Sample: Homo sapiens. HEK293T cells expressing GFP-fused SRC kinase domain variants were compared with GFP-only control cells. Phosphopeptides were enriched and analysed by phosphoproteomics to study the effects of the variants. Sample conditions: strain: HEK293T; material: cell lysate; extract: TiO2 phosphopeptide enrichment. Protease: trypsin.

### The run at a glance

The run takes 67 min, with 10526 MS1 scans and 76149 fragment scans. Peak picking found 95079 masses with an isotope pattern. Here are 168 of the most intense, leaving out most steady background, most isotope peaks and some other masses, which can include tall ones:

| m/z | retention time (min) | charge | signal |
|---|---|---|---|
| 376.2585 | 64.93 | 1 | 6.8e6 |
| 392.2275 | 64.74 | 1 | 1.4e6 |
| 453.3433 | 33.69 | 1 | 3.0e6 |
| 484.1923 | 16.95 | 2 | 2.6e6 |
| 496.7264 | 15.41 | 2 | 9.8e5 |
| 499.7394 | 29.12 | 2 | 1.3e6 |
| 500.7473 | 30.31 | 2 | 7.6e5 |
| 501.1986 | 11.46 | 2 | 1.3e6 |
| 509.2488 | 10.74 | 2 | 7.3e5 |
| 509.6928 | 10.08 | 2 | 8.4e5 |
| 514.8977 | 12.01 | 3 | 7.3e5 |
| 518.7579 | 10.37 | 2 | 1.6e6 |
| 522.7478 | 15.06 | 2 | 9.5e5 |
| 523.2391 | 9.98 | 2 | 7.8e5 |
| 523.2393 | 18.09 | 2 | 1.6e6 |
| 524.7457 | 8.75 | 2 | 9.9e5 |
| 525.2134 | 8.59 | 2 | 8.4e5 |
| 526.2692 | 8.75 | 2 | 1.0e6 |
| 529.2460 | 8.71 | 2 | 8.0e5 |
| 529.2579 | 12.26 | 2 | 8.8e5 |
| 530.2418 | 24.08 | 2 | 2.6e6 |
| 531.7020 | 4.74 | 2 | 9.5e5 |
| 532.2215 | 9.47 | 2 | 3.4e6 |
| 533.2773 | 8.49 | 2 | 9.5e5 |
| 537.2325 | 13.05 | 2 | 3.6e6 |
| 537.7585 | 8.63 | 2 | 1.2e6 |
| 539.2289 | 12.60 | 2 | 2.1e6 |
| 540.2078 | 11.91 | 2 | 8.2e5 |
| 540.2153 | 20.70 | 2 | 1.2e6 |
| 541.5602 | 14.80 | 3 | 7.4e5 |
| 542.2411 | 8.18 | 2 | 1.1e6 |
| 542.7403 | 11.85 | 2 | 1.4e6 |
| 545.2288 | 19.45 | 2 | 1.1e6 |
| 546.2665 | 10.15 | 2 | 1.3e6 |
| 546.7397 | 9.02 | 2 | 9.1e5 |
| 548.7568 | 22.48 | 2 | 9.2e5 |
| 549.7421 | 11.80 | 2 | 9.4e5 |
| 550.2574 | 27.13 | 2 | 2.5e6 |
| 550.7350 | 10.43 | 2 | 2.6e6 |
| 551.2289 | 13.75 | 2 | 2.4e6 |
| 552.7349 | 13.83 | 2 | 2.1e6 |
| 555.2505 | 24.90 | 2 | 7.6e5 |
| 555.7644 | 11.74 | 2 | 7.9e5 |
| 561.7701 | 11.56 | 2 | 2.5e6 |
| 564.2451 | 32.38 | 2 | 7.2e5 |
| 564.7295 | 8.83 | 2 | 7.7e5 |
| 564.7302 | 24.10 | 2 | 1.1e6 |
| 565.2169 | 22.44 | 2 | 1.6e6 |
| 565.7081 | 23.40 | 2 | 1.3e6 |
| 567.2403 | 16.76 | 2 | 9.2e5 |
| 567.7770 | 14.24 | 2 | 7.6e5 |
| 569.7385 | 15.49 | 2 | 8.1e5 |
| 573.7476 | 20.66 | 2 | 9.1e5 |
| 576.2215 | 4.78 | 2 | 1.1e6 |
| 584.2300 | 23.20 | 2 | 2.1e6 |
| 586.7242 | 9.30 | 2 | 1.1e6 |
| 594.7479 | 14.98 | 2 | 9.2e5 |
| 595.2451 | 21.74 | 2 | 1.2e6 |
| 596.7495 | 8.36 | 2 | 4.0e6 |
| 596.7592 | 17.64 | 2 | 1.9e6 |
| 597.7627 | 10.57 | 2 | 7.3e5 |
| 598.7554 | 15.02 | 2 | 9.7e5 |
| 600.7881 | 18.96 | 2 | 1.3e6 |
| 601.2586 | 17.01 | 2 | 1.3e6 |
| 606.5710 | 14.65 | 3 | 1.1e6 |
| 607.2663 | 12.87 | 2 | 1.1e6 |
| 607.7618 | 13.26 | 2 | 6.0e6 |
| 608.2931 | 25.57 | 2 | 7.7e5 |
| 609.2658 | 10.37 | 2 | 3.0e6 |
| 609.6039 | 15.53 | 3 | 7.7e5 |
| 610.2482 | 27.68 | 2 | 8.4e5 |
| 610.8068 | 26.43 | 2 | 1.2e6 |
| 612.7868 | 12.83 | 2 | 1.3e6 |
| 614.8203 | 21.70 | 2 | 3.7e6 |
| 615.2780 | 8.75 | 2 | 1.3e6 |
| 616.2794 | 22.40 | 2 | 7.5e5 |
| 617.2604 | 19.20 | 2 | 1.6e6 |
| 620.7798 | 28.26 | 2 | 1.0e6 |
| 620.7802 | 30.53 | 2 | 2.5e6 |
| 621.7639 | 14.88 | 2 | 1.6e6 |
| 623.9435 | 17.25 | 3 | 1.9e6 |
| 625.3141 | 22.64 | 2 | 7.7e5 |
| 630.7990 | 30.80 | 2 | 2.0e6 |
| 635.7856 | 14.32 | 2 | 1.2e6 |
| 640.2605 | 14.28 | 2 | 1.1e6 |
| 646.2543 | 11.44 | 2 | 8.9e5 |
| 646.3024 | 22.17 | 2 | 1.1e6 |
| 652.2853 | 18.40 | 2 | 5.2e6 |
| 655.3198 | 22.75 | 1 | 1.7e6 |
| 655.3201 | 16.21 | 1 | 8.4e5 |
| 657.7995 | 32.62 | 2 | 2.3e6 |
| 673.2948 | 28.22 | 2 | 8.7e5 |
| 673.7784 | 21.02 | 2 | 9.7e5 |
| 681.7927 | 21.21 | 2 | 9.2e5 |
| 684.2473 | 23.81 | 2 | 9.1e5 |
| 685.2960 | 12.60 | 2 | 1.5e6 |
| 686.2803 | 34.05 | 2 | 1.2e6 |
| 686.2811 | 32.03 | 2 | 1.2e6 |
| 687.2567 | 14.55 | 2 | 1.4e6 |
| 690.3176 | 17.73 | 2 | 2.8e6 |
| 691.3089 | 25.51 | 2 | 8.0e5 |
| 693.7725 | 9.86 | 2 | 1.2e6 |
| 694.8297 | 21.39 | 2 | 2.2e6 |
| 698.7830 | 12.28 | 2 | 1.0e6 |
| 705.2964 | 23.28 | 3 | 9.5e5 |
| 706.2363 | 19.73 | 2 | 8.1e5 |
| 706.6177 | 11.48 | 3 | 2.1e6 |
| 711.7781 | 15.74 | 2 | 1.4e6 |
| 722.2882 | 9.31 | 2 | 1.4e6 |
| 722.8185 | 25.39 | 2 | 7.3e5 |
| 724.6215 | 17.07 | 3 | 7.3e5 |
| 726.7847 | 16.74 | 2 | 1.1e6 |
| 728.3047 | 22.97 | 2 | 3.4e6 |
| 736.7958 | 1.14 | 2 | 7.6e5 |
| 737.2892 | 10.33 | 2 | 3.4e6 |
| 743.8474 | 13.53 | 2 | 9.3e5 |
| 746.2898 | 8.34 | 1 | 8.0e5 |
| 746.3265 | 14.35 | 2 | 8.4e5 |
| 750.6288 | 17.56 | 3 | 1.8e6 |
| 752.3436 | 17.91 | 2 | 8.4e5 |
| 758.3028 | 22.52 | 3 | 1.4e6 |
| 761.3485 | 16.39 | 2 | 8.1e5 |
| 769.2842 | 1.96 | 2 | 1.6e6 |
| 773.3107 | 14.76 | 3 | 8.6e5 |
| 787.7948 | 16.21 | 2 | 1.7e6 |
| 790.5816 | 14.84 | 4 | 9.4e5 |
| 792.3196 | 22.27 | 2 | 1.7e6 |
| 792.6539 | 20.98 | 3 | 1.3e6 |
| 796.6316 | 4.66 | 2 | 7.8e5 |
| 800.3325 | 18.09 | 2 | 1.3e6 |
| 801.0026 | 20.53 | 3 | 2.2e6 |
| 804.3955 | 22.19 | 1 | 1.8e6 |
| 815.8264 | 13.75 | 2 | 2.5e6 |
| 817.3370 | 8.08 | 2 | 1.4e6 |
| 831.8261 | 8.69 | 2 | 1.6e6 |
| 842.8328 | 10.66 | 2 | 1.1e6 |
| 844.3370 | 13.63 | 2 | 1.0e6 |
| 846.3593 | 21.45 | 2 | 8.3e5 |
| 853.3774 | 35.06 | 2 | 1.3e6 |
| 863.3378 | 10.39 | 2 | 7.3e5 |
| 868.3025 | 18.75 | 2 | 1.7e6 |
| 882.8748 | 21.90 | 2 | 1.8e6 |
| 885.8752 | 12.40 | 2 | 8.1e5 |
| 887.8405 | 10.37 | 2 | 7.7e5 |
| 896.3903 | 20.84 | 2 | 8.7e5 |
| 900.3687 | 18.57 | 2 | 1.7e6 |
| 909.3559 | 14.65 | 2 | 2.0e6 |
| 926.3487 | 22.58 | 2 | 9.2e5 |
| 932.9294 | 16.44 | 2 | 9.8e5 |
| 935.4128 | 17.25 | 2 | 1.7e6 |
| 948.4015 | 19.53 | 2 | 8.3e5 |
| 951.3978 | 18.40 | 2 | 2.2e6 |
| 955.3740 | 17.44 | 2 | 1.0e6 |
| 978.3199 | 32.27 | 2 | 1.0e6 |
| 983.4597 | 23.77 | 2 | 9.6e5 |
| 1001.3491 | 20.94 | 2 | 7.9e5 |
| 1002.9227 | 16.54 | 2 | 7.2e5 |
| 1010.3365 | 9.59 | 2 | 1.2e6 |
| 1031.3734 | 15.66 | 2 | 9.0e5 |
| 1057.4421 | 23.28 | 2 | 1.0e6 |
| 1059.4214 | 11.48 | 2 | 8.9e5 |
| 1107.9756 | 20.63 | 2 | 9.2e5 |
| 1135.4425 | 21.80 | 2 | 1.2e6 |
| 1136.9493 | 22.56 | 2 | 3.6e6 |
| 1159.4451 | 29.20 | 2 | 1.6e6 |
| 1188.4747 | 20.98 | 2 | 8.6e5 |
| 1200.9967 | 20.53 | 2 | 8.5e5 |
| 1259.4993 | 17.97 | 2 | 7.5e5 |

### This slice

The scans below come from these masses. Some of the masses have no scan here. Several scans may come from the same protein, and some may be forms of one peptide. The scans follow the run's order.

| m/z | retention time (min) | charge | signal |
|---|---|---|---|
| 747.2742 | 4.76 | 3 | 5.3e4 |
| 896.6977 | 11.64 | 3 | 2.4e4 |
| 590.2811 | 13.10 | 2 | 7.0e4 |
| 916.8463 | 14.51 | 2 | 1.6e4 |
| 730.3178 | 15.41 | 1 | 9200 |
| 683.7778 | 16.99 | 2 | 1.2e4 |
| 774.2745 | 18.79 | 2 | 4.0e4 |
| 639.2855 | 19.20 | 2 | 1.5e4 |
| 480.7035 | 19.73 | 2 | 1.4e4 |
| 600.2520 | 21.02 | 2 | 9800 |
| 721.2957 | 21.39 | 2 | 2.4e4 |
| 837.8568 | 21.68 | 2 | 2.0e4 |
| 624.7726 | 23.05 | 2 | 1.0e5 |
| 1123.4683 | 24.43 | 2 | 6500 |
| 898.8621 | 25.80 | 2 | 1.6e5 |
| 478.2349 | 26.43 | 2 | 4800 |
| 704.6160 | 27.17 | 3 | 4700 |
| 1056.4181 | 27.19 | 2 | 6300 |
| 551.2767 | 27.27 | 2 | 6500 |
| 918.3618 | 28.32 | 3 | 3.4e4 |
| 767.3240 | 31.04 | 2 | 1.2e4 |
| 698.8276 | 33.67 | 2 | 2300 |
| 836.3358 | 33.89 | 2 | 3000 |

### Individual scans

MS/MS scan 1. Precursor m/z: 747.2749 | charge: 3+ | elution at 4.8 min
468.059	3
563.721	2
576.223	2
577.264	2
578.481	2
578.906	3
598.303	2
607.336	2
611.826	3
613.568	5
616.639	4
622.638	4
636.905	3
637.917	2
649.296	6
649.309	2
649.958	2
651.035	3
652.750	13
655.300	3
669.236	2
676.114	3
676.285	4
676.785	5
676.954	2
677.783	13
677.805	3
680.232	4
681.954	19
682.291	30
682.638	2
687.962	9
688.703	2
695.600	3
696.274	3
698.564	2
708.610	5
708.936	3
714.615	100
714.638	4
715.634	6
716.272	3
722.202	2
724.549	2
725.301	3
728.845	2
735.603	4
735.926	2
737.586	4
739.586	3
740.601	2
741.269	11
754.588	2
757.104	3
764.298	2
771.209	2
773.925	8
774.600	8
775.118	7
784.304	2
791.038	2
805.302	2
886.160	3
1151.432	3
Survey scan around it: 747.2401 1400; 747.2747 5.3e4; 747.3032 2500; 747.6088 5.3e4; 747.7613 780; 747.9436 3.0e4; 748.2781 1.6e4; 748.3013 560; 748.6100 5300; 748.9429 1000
Rank 1: no confident match

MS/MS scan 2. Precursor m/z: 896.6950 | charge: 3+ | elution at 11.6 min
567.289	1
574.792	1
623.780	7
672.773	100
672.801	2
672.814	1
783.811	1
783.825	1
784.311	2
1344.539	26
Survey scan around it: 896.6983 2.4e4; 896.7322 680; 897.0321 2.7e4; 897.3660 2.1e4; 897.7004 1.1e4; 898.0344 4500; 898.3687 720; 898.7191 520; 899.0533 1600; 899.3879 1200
Rank 1: unassigned

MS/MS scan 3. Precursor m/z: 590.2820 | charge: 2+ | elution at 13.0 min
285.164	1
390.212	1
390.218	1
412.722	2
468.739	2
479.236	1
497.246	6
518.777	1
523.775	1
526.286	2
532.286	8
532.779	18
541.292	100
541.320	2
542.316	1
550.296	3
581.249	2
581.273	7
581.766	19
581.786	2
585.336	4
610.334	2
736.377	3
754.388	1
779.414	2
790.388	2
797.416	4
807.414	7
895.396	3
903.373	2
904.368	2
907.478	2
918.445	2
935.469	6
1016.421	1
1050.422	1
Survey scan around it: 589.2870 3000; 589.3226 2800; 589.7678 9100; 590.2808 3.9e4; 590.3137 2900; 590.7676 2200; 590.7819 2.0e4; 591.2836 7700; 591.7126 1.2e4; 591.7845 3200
Rank 1: QRPDLGS[+79.9663]AQK
Conf.: confident
Next best: -
Labelled peaks:
* 285.164 = b2
* 479.236 = b4-H2O
* 497.246 = b4
* 541.292 = parent-H3PO4++
* 581.273 = parent-H2O++
* 581.766 = parent-NH3++
* 585.336 = y6-H3PO4
* 610.334 = b5
* 736.377 = b7-H3PO4
* 797.416 = y8-H3PO4
* 807.414 = b8-H3PO4
* 895.396 = y8
* 935.469 = b9-H3PO4
* 1016.421 = b9-NH3

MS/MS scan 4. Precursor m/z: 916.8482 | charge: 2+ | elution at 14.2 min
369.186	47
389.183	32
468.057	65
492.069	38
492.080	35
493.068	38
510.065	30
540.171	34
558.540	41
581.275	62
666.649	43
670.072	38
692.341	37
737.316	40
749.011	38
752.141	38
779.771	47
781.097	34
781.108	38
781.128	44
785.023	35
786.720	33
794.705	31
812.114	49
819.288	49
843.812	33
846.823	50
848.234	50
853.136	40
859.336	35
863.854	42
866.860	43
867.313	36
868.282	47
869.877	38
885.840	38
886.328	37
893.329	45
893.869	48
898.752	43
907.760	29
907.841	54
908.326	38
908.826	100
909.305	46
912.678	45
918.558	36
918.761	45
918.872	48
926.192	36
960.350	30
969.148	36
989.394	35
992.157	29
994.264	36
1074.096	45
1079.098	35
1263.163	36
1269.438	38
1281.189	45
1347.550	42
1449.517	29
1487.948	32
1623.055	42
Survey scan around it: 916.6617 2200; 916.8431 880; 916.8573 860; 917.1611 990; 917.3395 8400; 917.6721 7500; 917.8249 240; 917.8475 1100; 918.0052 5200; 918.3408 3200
Rank 1: KMEPY[+79.9663]DDHSNMEEK
Conf.: tentative
Next best: -
Labelled peaks:
* 389.183 = b3
* 540.171 = b8-NH3++
* 737.316 = y6
* 907.841 = parent-H2O++
* 908.326 = parent-NH3++
* 989.394 = y8

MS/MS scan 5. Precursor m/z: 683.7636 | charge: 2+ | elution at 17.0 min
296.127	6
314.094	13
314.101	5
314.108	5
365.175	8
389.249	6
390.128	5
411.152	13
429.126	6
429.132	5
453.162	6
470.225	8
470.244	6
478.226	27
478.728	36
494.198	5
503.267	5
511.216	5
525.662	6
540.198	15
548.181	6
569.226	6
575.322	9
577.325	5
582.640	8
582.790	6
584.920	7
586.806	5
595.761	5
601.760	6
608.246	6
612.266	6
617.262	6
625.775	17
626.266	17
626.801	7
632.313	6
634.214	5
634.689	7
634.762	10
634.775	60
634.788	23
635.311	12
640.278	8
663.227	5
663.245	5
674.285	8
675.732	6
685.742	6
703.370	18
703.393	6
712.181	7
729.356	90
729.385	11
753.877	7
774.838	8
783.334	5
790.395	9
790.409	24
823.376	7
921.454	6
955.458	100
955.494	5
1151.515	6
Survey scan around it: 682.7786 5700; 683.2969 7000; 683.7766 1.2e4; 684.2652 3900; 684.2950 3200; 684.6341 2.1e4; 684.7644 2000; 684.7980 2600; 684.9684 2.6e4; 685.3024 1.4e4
Rank 1: DS[+79.9663]EPEPEDNVR
Conf.: tentative
Next best: -
Labelled peaks:
* 314.101 = b3-H3PO4
* 365.175 = y6++
* 411.152 = b4-H3PO4
* 478.226 = y8++
* 503.267 = y4
* 540.198 = b5-H3PO4
* 634.775 = parent-H3PO4++
* 729.356 = y6
* 955.458 = y8

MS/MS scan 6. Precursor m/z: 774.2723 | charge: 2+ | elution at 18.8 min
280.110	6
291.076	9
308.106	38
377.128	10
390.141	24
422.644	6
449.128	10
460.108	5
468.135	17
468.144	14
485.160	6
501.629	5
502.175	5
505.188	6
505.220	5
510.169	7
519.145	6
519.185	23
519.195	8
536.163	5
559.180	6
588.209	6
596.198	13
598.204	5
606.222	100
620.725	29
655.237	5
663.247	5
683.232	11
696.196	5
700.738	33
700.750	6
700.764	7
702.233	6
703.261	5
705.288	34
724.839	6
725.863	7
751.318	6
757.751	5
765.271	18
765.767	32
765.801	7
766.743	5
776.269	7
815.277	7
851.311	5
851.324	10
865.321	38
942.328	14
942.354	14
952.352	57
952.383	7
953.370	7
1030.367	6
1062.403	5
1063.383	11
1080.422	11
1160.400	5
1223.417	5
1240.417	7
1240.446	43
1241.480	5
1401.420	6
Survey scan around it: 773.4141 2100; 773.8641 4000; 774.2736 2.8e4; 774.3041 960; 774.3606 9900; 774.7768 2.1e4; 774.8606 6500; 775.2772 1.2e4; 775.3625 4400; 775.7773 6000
Rank 1: FC[+57.0215]C[+57.0215]QSC[+57.0215]VSEY[+79.9663]K
Conf.: confident
Next best: -
Labelled peaks:
* 280.110 = a2
* 308.106 = b2
* 390.141 = y2
* 449.128 = internal C[+57.0215]C[+57.0215]Q
* 468.135 = b3
* 519.185 = y3
* 536.163 = internal C[+57.0215]C[+57.0215]QS
* 559.180 = internal VSEY[+79.9663]
* 588.209 = y4-H2O
* 596.198 = b4
* 606.222 = y4
* 620.725 = y9++
* 655.237 = a5
* 683.232 = b5
* 700.738 = y10++
* 705.288 = y5
* 765.271 = parent-H2O++
* 765.767 = parent-NH3++
* 865.321 = y6
* 942.328 = b7
* 952.352 = y7
* 1062.403 = y8-H2O
* 1063.383 = y8-NH3
* 1080.422 = y8
* 1223.417 = y9-NH3
* 1240.446 = y9
* 1401.420 = b10

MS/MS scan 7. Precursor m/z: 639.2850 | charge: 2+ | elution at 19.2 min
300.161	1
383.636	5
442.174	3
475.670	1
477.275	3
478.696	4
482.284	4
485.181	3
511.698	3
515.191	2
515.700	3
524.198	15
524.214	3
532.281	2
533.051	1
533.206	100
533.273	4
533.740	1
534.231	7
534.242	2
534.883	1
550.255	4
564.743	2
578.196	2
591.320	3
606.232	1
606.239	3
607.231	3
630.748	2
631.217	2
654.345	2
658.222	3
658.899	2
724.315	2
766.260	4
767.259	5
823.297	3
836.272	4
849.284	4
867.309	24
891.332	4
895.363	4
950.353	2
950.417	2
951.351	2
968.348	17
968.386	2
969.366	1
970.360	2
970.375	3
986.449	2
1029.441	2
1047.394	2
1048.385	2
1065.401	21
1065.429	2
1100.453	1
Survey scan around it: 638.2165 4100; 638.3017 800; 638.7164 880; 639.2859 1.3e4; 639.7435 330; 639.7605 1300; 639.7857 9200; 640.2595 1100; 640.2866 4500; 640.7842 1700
Rank 1: VIPTTC[+57.0215]TY[+79.9663]SR
Conf.: confident
Next best: -
Labelled peaks:
* 383.636 = y5++
* 475.670 = y7-H2O++
* 524.198 = y8-H2O++
* 533.206 = y8++
* 606.232 = y4
* 766.260 = y5
* 849.284 = y6-H2O
* 867.309 = y6
* 950.353 = y7-H2O
* 951.351 = y7-H2O iso1
* 968.348 = y7
* 1047.394 = y8-H2O
* 1048.385 = y8-NH3
* 1065.401 = y8

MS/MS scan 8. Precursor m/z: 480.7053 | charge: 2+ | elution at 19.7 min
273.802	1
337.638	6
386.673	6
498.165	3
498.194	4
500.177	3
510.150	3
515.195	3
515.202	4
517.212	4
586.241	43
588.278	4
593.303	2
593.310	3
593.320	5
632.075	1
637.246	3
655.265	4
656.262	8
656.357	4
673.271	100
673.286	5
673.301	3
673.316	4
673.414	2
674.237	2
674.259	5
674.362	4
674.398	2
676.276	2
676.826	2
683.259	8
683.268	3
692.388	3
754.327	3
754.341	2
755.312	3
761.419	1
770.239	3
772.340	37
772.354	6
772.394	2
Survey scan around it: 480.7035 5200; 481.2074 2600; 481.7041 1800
Rank 1: GMVSAY[+79.9663]PR
Conf.: confident
Next best: -
Labelled peaks:
* 386.673 = y6++
* 515.202 = y3
* 586.241 = y4
* 655.265 = y5-H2O
* 673.271 = y5
* 754.327 = y6-H2O
* 755.312 = y6-NH3
* 772.340 = y6

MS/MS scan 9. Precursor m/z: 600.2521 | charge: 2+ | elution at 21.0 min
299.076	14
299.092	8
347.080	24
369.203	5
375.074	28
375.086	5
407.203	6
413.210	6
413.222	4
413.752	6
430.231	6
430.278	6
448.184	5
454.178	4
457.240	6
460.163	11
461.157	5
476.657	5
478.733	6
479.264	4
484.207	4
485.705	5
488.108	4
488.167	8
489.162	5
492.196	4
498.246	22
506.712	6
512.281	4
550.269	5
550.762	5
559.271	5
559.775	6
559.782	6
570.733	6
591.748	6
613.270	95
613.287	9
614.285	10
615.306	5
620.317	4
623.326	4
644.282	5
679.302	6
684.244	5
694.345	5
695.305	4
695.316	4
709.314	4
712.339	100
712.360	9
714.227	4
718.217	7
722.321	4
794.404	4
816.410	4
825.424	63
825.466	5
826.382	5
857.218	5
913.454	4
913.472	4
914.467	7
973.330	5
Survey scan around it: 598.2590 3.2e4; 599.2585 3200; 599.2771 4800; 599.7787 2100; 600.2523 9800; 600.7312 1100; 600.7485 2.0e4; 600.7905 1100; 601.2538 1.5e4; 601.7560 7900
Rank 1: Y[+79.9663]MIVDEGHR
Conf.: confident
Next best: -
Labelled peaks:
* 347.080 = a2
* 369.203 = y3
* 375.074 = b2
* 413.210 = y7++
* 460.163 = a3
* 478.733 = y8++
* 488.167 = b3
* 498.246 = y4
* 591.748 = parent-NH3++
* 613.270 = y5
* 684.244 = b5-H2O
* 695.316 = y6-NH3
* 712.339 = y6
* 825.424 = y7

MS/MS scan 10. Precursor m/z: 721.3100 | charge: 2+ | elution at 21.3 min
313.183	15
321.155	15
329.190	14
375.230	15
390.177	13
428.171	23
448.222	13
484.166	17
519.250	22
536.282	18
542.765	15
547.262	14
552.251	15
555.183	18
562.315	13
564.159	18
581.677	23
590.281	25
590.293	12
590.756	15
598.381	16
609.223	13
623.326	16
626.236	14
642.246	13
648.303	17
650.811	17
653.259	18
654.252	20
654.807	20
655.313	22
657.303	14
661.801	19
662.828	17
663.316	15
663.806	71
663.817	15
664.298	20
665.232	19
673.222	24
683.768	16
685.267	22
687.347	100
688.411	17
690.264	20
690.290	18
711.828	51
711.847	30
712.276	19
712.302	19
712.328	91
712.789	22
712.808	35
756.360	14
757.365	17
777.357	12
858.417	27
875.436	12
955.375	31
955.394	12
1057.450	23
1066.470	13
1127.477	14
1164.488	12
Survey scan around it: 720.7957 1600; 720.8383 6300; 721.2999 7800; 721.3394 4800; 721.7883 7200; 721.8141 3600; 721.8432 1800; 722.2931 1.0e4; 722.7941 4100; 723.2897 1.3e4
Rank 1: WGAATTS[+79.9663]PAASDAR
Conf.: fairly confident
Next best: -
Labelled peaks:
* 448.222 = y4
* 519.250 = y5
* 590.293 = y6
* 590.756 = y12-H2O++
* 657.303 = b7-H3PO4
* 687.347 = y7
* 712.302 = parent-H2O++
* 712.808 = parent-NH3++
* 756.360 = y8-H3PO4
* 955.394 = y9
* 1127.477 = y11

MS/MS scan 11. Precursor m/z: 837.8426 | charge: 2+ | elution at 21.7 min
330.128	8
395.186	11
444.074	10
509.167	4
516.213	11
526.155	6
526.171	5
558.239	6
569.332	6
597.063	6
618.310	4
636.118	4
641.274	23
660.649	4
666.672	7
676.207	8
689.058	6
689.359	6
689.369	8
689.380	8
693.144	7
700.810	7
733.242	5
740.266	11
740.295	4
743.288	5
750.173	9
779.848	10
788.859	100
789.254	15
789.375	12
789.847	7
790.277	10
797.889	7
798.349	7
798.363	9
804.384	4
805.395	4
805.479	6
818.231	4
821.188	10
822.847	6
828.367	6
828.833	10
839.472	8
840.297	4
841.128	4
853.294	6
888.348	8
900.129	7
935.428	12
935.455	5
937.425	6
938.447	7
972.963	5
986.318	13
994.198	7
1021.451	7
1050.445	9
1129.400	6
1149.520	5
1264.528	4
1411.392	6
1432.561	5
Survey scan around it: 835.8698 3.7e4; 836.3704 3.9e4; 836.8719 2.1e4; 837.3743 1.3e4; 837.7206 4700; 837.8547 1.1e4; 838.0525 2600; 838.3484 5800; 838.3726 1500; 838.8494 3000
Rank 1: S[+79.9663]RSDVDMDAAAEATR
Conf.: tentative
Next best: SRS[+79.9663]DVDMDAAAEATR (tentative)
The fragments leave the site open.
Labelled peaks, assuming the first:
* 330.128 = internal DVD
* 526.171 = b4
* 618.310 = y6
* 689.359 = y7
* 740.266 = b6
* 788.859 = parent-H3PO4++
* 804.384 = y8
* 828.833 = parent-H2O++
* 853.294 = b7-H2O
* 888.348 = b8-H3PO4
* 935.428 = y9
* 986.318 = b8
* 1050.445 = y10
* 1149.520 = y11
* 1264.528 = y12

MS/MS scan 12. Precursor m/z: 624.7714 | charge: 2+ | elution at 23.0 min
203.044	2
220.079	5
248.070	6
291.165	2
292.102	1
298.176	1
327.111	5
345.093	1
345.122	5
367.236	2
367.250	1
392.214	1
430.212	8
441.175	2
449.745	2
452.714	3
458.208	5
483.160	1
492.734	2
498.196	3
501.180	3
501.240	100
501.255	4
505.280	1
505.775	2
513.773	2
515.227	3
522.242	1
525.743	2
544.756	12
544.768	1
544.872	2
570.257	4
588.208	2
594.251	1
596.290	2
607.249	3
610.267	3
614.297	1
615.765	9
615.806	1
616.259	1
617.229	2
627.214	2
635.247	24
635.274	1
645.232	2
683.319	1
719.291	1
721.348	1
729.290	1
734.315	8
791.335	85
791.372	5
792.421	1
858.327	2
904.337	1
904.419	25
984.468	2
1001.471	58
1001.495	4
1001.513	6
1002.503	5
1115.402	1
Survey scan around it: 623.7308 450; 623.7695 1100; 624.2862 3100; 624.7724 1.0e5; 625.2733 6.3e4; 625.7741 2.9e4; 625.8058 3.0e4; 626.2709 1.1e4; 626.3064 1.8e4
Rank 1: C[+57.0215]SPIGVY[+79.9663]TSGK
Conf.: confident
Next best: -
Labelled peaks:
* 220.079 = a2
* 248.070 = b2
* 291.165 = y3
* 298.176 = internal SPI
* 327.111 = b3-H2O
* 345.122 = b3
* 367.236 = internal PIGV
* 392.214 = y4
* 430.212 = a4
* 452.714 = y8++
* 458.208 = b4
* 501.240 = y9++
* 515.227 = b5
* 544.756 = y10++
* 596.290 = b6-H2O
* 610.267 = internal PIGVY[+79.9663]
* 614.297 = b6
* 615.765 = parent-H2O++
* 616.259 = parent-NH3++
* 617.229 = y5-H2O
* 635.247 = y5
* 734.315 = y6
* 791.335 = y7
* 904.419 = y8
* 1001.471 = y9

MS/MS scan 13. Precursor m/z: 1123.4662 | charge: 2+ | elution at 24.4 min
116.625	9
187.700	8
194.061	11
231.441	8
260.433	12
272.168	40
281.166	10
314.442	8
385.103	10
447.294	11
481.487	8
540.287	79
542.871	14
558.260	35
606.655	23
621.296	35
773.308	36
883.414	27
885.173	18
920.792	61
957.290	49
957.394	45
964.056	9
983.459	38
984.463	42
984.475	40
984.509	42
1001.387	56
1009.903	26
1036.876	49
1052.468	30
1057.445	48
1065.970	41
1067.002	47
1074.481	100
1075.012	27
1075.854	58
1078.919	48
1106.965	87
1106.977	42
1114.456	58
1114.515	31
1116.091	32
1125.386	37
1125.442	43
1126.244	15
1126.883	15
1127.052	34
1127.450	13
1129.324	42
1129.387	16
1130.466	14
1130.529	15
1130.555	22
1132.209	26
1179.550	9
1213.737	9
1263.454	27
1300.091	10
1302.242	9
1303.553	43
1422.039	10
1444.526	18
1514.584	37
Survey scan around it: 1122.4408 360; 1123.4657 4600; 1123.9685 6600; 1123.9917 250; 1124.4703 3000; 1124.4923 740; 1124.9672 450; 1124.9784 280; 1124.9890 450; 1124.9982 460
Rank 1: LNSQDSY[+79.9663]NNFTNNNPGNPR
Conf.: leaning
Next best: LNSQDS[+79.9663]YNNFTNNNPGNPR (doubtful)
The fragments leave the site open.
Labelled peaks, assuming the first:
* 272.168 = y2
* 540.287 = y5
* 558.260 = b5
* 957.394 = y16-H2O++
* 983.459 = y9
* 984.463 = y9 iso1
* 1001.387 = y17-NH3++
* 1009.903 = y17++
* 1074.481 = parent-H3PO4++
* 1114.456 = parent-H2O++
* 1130.529 = y10
* 1263.454 = b10

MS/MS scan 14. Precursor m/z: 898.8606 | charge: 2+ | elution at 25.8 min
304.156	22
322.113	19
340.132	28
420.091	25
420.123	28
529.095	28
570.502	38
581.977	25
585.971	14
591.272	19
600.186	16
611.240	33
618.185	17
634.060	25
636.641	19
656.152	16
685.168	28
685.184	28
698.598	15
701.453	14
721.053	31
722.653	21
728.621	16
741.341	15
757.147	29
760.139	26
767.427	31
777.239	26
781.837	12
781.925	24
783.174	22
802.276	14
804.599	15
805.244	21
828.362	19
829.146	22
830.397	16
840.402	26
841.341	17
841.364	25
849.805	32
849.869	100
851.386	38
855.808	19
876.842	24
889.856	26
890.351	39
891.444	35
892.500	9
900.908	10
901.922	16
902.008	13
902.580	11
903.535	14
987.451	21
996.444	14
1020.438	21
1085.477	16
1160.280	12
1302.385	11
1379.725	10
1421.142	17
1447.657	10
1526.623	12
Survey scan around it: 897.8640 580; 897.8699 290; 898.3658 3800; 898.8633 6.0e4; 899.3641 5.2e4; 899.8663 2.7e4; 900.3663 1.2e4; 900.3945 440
Rank 1: DHS[+79.9663]PTPSVFNSDEER
Conf.: fairly confident
Next best: -
Labelled peaks:
* 304.156 = y2
* 322.113 = b3-H3PO4
* 420.091 = b3
* 600.186 = b5-H2O
* 618.185 = b5
* 802.276 = b7
* 841.341 = y14++
* 849.869 = parent-H3PO4++
* 889.856 = parent-H2O++
* 890.351 = parent-NH3++
* 1526.623 = y13-H2O

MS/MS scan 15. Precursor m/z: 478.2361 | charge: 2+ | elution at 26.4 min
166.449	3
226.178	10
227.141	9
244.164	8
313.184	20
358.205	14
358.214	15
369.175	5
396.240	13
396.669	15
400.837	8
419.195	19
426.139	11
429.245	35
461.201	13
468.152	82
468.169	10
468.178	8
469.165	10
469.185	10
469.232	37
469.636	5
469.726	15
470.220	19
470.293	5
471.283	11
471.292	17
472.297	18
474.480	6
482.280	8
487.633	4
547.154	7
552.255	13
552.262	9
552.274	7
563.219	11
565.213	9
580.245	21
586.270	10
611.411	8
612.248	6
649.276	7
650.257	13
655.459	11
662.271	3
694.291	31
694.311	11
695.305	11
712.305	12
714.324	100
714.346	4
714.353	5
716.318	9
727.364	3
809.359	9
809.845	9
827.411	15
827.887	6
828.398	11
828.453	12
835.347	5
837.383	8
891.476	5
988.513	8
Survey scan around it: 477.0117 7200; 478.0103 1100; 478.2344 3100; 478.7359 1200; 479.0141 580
Rank 1: QLY[+79.9663]LNPK
Conf.: confident
Next best: -
Labelled peaks:
* 227.141 = y2-NH3
* 244.164 = y2
* 358.205 = y3
* 429.245 = parent-H3PO4++
* 468.152 = b3-NH3
* 469.232 = parent-H2O++
* 469.726 = parent-NH3++
* 471.292 = y4
* 580.245 = b4-H2O
* 694.291 = b5-H2O
* 712.305 = b5
* 714.324 = y5
* 809.359 = b6
* 827.411 = y6

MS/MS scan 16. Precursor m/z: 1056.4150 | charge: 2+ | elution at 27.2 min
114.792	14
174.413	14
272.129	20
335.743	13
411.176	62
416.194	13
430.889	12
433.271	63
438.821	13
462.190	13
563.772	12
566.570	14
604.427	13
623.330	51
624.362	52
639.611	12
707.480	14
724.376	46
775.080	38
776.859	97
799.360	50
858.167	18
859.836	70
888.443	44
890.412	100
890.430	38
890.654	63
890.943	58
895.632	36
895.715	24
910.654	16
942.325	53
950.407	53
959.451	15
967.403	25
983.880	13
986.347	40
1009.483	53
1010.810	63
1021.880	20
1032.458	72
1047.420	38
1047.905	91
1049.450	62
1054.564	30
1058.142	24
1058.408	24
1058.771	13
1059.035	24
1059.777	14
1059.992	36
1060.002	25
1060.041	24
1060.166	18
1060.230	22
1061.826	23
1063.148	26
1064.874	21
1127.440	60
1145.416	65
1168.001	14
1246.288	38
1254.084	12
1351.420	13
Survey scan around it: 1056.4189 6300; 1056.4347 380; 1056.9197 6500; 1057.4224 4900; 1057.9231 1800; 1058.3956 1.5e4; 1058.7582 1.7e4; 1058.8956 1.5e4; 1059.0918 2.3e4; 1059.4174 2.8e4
Rank 1: LHC[+57.0215]IVTY[+79.9663]C[+57.0215]EYC[+57.0215]QEEK
Conf.: fairly confident
Next best: -
Labelled peaks:
* 411.176 = b3
* 623.330 = b5
* 724.376 = b6
* 967.403 = b7
* 1047.905 = parent-NH3++
* 1127.440 = b8
* 1145.416 = y8

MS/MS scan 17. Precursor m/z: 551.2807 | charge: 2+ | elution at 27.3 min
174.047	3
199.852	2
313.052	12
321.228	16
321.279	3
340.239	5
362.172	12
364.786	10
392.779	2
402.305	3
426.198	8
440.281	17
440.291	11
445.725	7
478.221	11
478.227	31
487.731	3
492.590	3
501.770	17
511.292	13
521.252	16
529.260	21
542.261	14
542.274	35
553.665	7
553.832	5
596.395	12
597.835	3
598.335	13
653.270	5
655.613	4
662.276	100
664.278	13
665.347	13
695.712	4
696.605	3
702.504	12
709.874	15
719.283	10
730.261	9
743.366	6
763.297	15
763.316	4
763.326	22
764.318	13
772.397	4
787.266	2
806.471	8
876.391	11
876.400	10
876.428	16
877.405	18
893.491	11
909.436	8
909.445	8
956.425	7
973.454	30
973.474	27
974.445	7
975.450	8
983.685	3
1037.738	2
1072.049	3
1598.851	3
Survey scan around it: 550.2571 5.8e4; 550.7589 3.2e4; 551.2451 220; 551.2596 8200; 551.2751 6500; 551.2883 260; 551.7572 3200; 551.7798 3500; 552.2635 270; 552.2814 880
Rank 1: KPLTPY[+79.9663]FR
Conf.: fairly confident
Next best: -
Labelled peaks:
* 321.228 = b3-H2O
* 440.291 = b4
* 478.227 = y7-H2O++
* 542.274 = parent-H2O++
* 662.276 = y4
* 763.316 = y5
* 876.400 = y6
* 956.425 = y7-NH3
* 973.454 = y7

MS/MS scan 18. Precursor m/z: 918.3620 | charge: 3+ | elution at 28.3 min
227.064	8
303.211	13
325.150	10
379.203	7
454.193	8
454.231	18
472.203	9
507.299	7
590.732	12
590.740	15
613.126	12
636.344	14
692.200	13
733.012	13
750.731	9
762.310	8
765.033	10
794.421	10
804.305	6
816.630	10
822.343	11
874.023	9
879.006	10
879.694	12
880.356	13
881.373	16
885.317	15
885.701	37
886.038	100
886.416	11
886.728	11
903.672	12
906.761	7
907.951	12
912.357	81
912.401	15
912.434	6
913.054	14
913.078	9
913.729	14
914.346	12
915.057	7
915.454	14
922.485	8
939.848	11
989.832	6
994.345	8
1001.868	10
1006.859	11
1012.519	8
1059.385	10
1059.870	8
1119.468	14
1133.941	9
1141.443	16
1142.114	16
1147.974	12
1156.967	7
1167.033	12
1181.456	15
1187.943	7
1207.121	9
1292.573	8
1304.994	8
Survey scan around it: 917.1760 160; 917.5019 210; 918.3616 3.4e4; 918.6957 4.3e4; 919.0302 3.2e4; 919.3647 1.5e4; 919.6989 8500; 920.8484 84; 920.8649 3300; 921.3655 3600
Rank 1: ENVEY[+79.9663]IEREESDGEY[+79.9663]DEFGRK
Conf.: tentative
Next best: ENVEYIEREES[+79.9663]DGEY[+79.9663]DEFGRK (tentative)
The fragments leave the site open.
Labelled peaks, assuming the first:
* 227.064 = b2-NH3
* 303.211 = y2
* 325.150 = b3-H2O
* 454.193 = b4-H2O
* 472.203 = b4
* 507.299 = y4
* 590.740 = y9++
* 636.344 = y5
* 804.305 = y18+++
* 885.701 = parent-H3PO4+++
* 886.038 = parent-H3PO4+++ iso1
* 912.357 = parent-H2O+++
* 1001.868 = b15++
* 1059.385 = b16++
* 1141.443 = y17++

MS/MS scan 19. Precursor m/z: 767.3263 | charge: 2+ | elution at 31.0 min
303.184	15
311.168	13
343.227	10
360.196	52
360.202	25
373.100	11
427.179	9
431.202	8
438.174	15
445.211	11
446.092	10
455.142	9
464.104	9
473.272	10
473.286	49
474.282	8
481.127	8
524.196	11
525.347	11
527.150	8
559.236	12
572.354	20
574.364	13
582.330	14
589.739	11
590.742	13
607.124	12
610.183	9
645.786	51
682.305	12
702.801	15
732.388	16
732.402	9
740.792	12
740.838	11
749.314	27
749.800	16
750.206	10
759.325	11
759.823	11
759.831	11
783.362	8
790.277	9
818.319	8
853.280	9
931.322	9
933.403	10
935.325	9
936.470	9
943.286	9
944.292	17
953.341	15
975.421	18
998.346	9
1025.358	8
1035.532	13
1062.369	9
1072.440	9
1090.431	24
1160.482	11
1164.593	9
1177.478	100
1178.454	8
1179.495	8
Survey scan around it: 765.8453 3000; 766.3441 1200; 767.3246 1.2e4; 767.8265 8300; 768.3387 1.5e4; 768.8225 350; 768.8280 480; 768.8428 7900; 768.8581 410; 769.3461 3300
Rank 1: ENLSDY[+79.9663]C[+57.0215]VLGQR
Conf.: fairly confident
Next best: -
Labelled peaks:
* 360.202 = y3
* 473.286 = y4
* 559.236 = b5
* 572.354 = y5
* 645.786 = y10++
* 702.801 = y11++
* 732.388 = y6
* 944.292 = b7-H2O
* 975.421 = y7
* 1072.440 = y8-H2O
* 1177.478 = y9

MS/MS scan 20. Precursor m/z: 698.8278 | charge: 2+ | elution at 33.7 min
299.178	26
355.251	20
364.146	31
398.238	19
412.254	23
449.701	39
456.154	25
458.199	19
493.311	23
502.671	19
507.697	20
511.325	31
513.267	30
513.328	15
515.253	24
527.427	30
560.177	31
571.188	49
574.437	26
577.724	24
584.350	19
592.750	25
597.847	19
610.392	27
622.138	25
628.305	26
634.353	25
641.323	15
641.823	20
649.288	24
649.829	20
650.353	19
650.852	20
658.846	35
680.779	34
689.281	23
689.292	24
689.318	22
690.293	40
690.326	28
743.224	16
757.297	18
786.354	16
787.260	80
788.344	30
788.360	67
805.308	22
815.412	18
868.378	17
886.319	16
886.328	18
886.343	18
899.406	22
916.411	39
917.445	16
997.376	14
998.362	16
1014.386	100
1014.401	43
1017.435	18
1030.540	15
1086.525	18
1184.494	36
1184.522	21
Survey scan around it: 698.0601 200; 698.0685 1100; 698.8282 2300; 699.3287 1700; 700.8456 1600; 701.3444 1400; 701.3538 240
Rank 1: VLGIQVDTDGS[+79.9663]GR
Conf.: fairly confident
Next best: -
Labelled peaks:
* 398.238 = internal GIQV
* 412.254 = internal LGIQ
* 493.311 = b5-H2O
* 507.697 = y9++
* 511.325 = b5
* 515.253 = y10-H3PO4++
* 571.188 = y5
* 592.750 = y11++
* 610.392 = b6
* 649.288 = y12++
* 689.281 = y7-H3PO4
* 787.260 = y7
* 886.328 = y8
* 916.411 = y9-H3PO4
* 1014.386 = y9
* 1086.525 = y11-H3PO4
* 1184.494 = y11

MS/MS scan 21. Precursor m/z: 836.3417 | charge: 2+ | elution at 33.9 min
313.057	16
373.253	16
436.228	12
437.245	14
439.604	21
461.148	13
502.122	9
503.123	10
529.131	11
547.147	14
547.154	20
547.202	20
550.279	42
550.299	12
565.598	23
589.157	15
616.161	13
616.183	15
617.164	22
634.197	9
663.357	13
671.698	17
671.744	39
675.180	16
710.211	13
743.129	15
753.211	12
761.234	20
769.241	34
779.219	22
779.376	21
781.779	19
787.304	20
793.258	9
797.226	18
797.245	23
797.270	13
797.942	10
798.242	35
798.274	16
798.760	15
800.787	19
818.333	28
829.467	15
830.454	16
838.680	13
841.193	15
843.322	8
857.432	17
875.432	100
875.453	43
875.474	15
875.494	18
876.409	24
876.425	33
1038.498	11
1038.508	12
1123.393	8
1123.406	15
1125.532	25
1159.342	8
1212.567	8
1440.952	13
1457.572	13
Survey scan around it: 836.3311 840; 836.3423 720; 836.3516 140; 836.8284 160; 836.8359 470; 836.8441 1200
Rank 1: SEY[+79.9663]SSYPDINFNR
Conf.: fairly confident
Next best: S[+79.9663]EYSSYPDINFNR (doubtful)
The fragments leave the site open.
Labelled peaks, assuming the first:
* 436.228 = y3
* 529.131 = b4-H2O
* 547.147 = b4
* 550.279 = y4
* 616.161 = b5-H2O
* 663.357 = y5
* 769.241 = a6
* 779.219 = b6-H2O
* 797.245 = b6
* 857.432 = y7-H2O
* 875.432 = y7
* 1038.498 = y8
* 1125.532 = y9
* 1212.567 = y10

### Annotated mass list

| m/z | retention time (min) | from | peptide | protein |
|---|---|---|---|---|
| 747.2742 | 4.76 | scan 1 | unknown | - |
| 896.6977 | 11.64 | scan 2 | unknown | - |
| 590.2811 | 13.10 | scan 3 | QRPDLGS[+79.9663]AQK | MCM4 |
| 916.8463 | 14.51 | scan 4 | KMEPY[+79.9663]DDHSNMEEK (uncertain) | HAUS6, if the peptide is right |
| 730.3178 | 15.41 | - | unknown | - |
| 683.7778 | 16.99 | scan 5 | DS[+79.9663]EPEPEDNVR (uncertain) | XRN2, if the peptide is right |
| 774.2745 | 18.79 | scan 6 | FC[+57.0215]C[+57.0215]QSC[+57.0215]VSEY[+79.9663]K | ZMYM2 |
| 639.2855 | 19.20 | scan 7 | VIPTTC[+57.0215]TY[+79.9663]SR | WDR70 |
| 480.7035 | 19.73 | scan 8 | GMVSAY[+79.9663]PR | MCM4 |
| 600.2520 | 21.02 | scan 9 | Y[+79.9663]MIVDEGHR | SMARCA4 (or a close relative) |
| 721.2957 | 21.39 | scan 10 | WGAATTS[+79.9663]PAASDAR | PARG |
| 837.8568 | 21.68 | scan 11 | S[+79.9663]RSDVDMDAAAEATR (site uncertain) | ARHGEF11 |
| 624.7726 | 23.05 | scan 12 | C[+57.0215]SPIGVY[+79.9663]TSGK | MCM5 |
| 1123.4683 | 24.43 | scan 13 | LNSQDSY[+79.9663]NNFTNNNPGNPR (site uncertain) | BCAS3 |
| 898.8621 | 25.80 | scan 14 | DHS[+79.9663]PTPSVFNSDEER | FIP1L1 |
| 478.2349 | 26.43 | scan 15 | QLY[+79.9663]LNPK | NCAPD2 |
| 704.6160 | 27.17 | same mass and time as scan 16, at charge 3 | LHC[+57.0215]IVTY[+79.9663]C[+57.0215]EYC[+57.0215]QEEK | ZMYM2 |
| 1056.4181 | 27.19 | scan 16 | LHC[+57.0215]IVTY[+79.9663]C[+57.0215]EYC[+57.0215]QEEK | ZMYM2 |
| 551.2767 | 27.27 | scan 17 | KPLTPY[+79.9663]FR | UBTF |
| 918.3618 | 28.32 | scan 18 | ENVEY[+79.9663]IEREESDGEY[+79.9663]DEFGRK (site uncertain) | ZRANB2 |
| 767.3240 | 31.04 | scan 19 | ENLSDY[+79.9663]C[+57.0215]VLGQR | SATB2 |
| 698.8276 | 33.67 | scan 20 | VLGIQVDTDGS[+79.9663]GR | MCM5 |
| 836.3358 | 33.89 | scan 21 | SEY[+79.9663]SSYPDINFNR (site uncertain) | PARG |

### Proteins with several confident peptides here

- Scans 3 and 8: 2 peptides of DNA replication licensing factor MCM4 (MCM4, P33991). These scans cover residues 114-123 and 725-732 of its 863 residues.
- Scans 6 and 16: 2 peptides of Zinc finger MYM-type protein 2 (ZMYM2, Q9UBW7). These scans cover residues 493-503 and 674-688 of its 1377 residues.
- Scans 10 and 21: 2 peptides of Poly(ADP-ribose) glycohydrolase (PARG, Q86W56). These scans cover residues 16-29 and 651-663 of its 976 residues.
- Scans 12 and 20: 2 peptides of DNA replication licensing factor MCM5 (MCM5, P33992). These scans cover residues 296-308 and 397-407 of its 734 residues.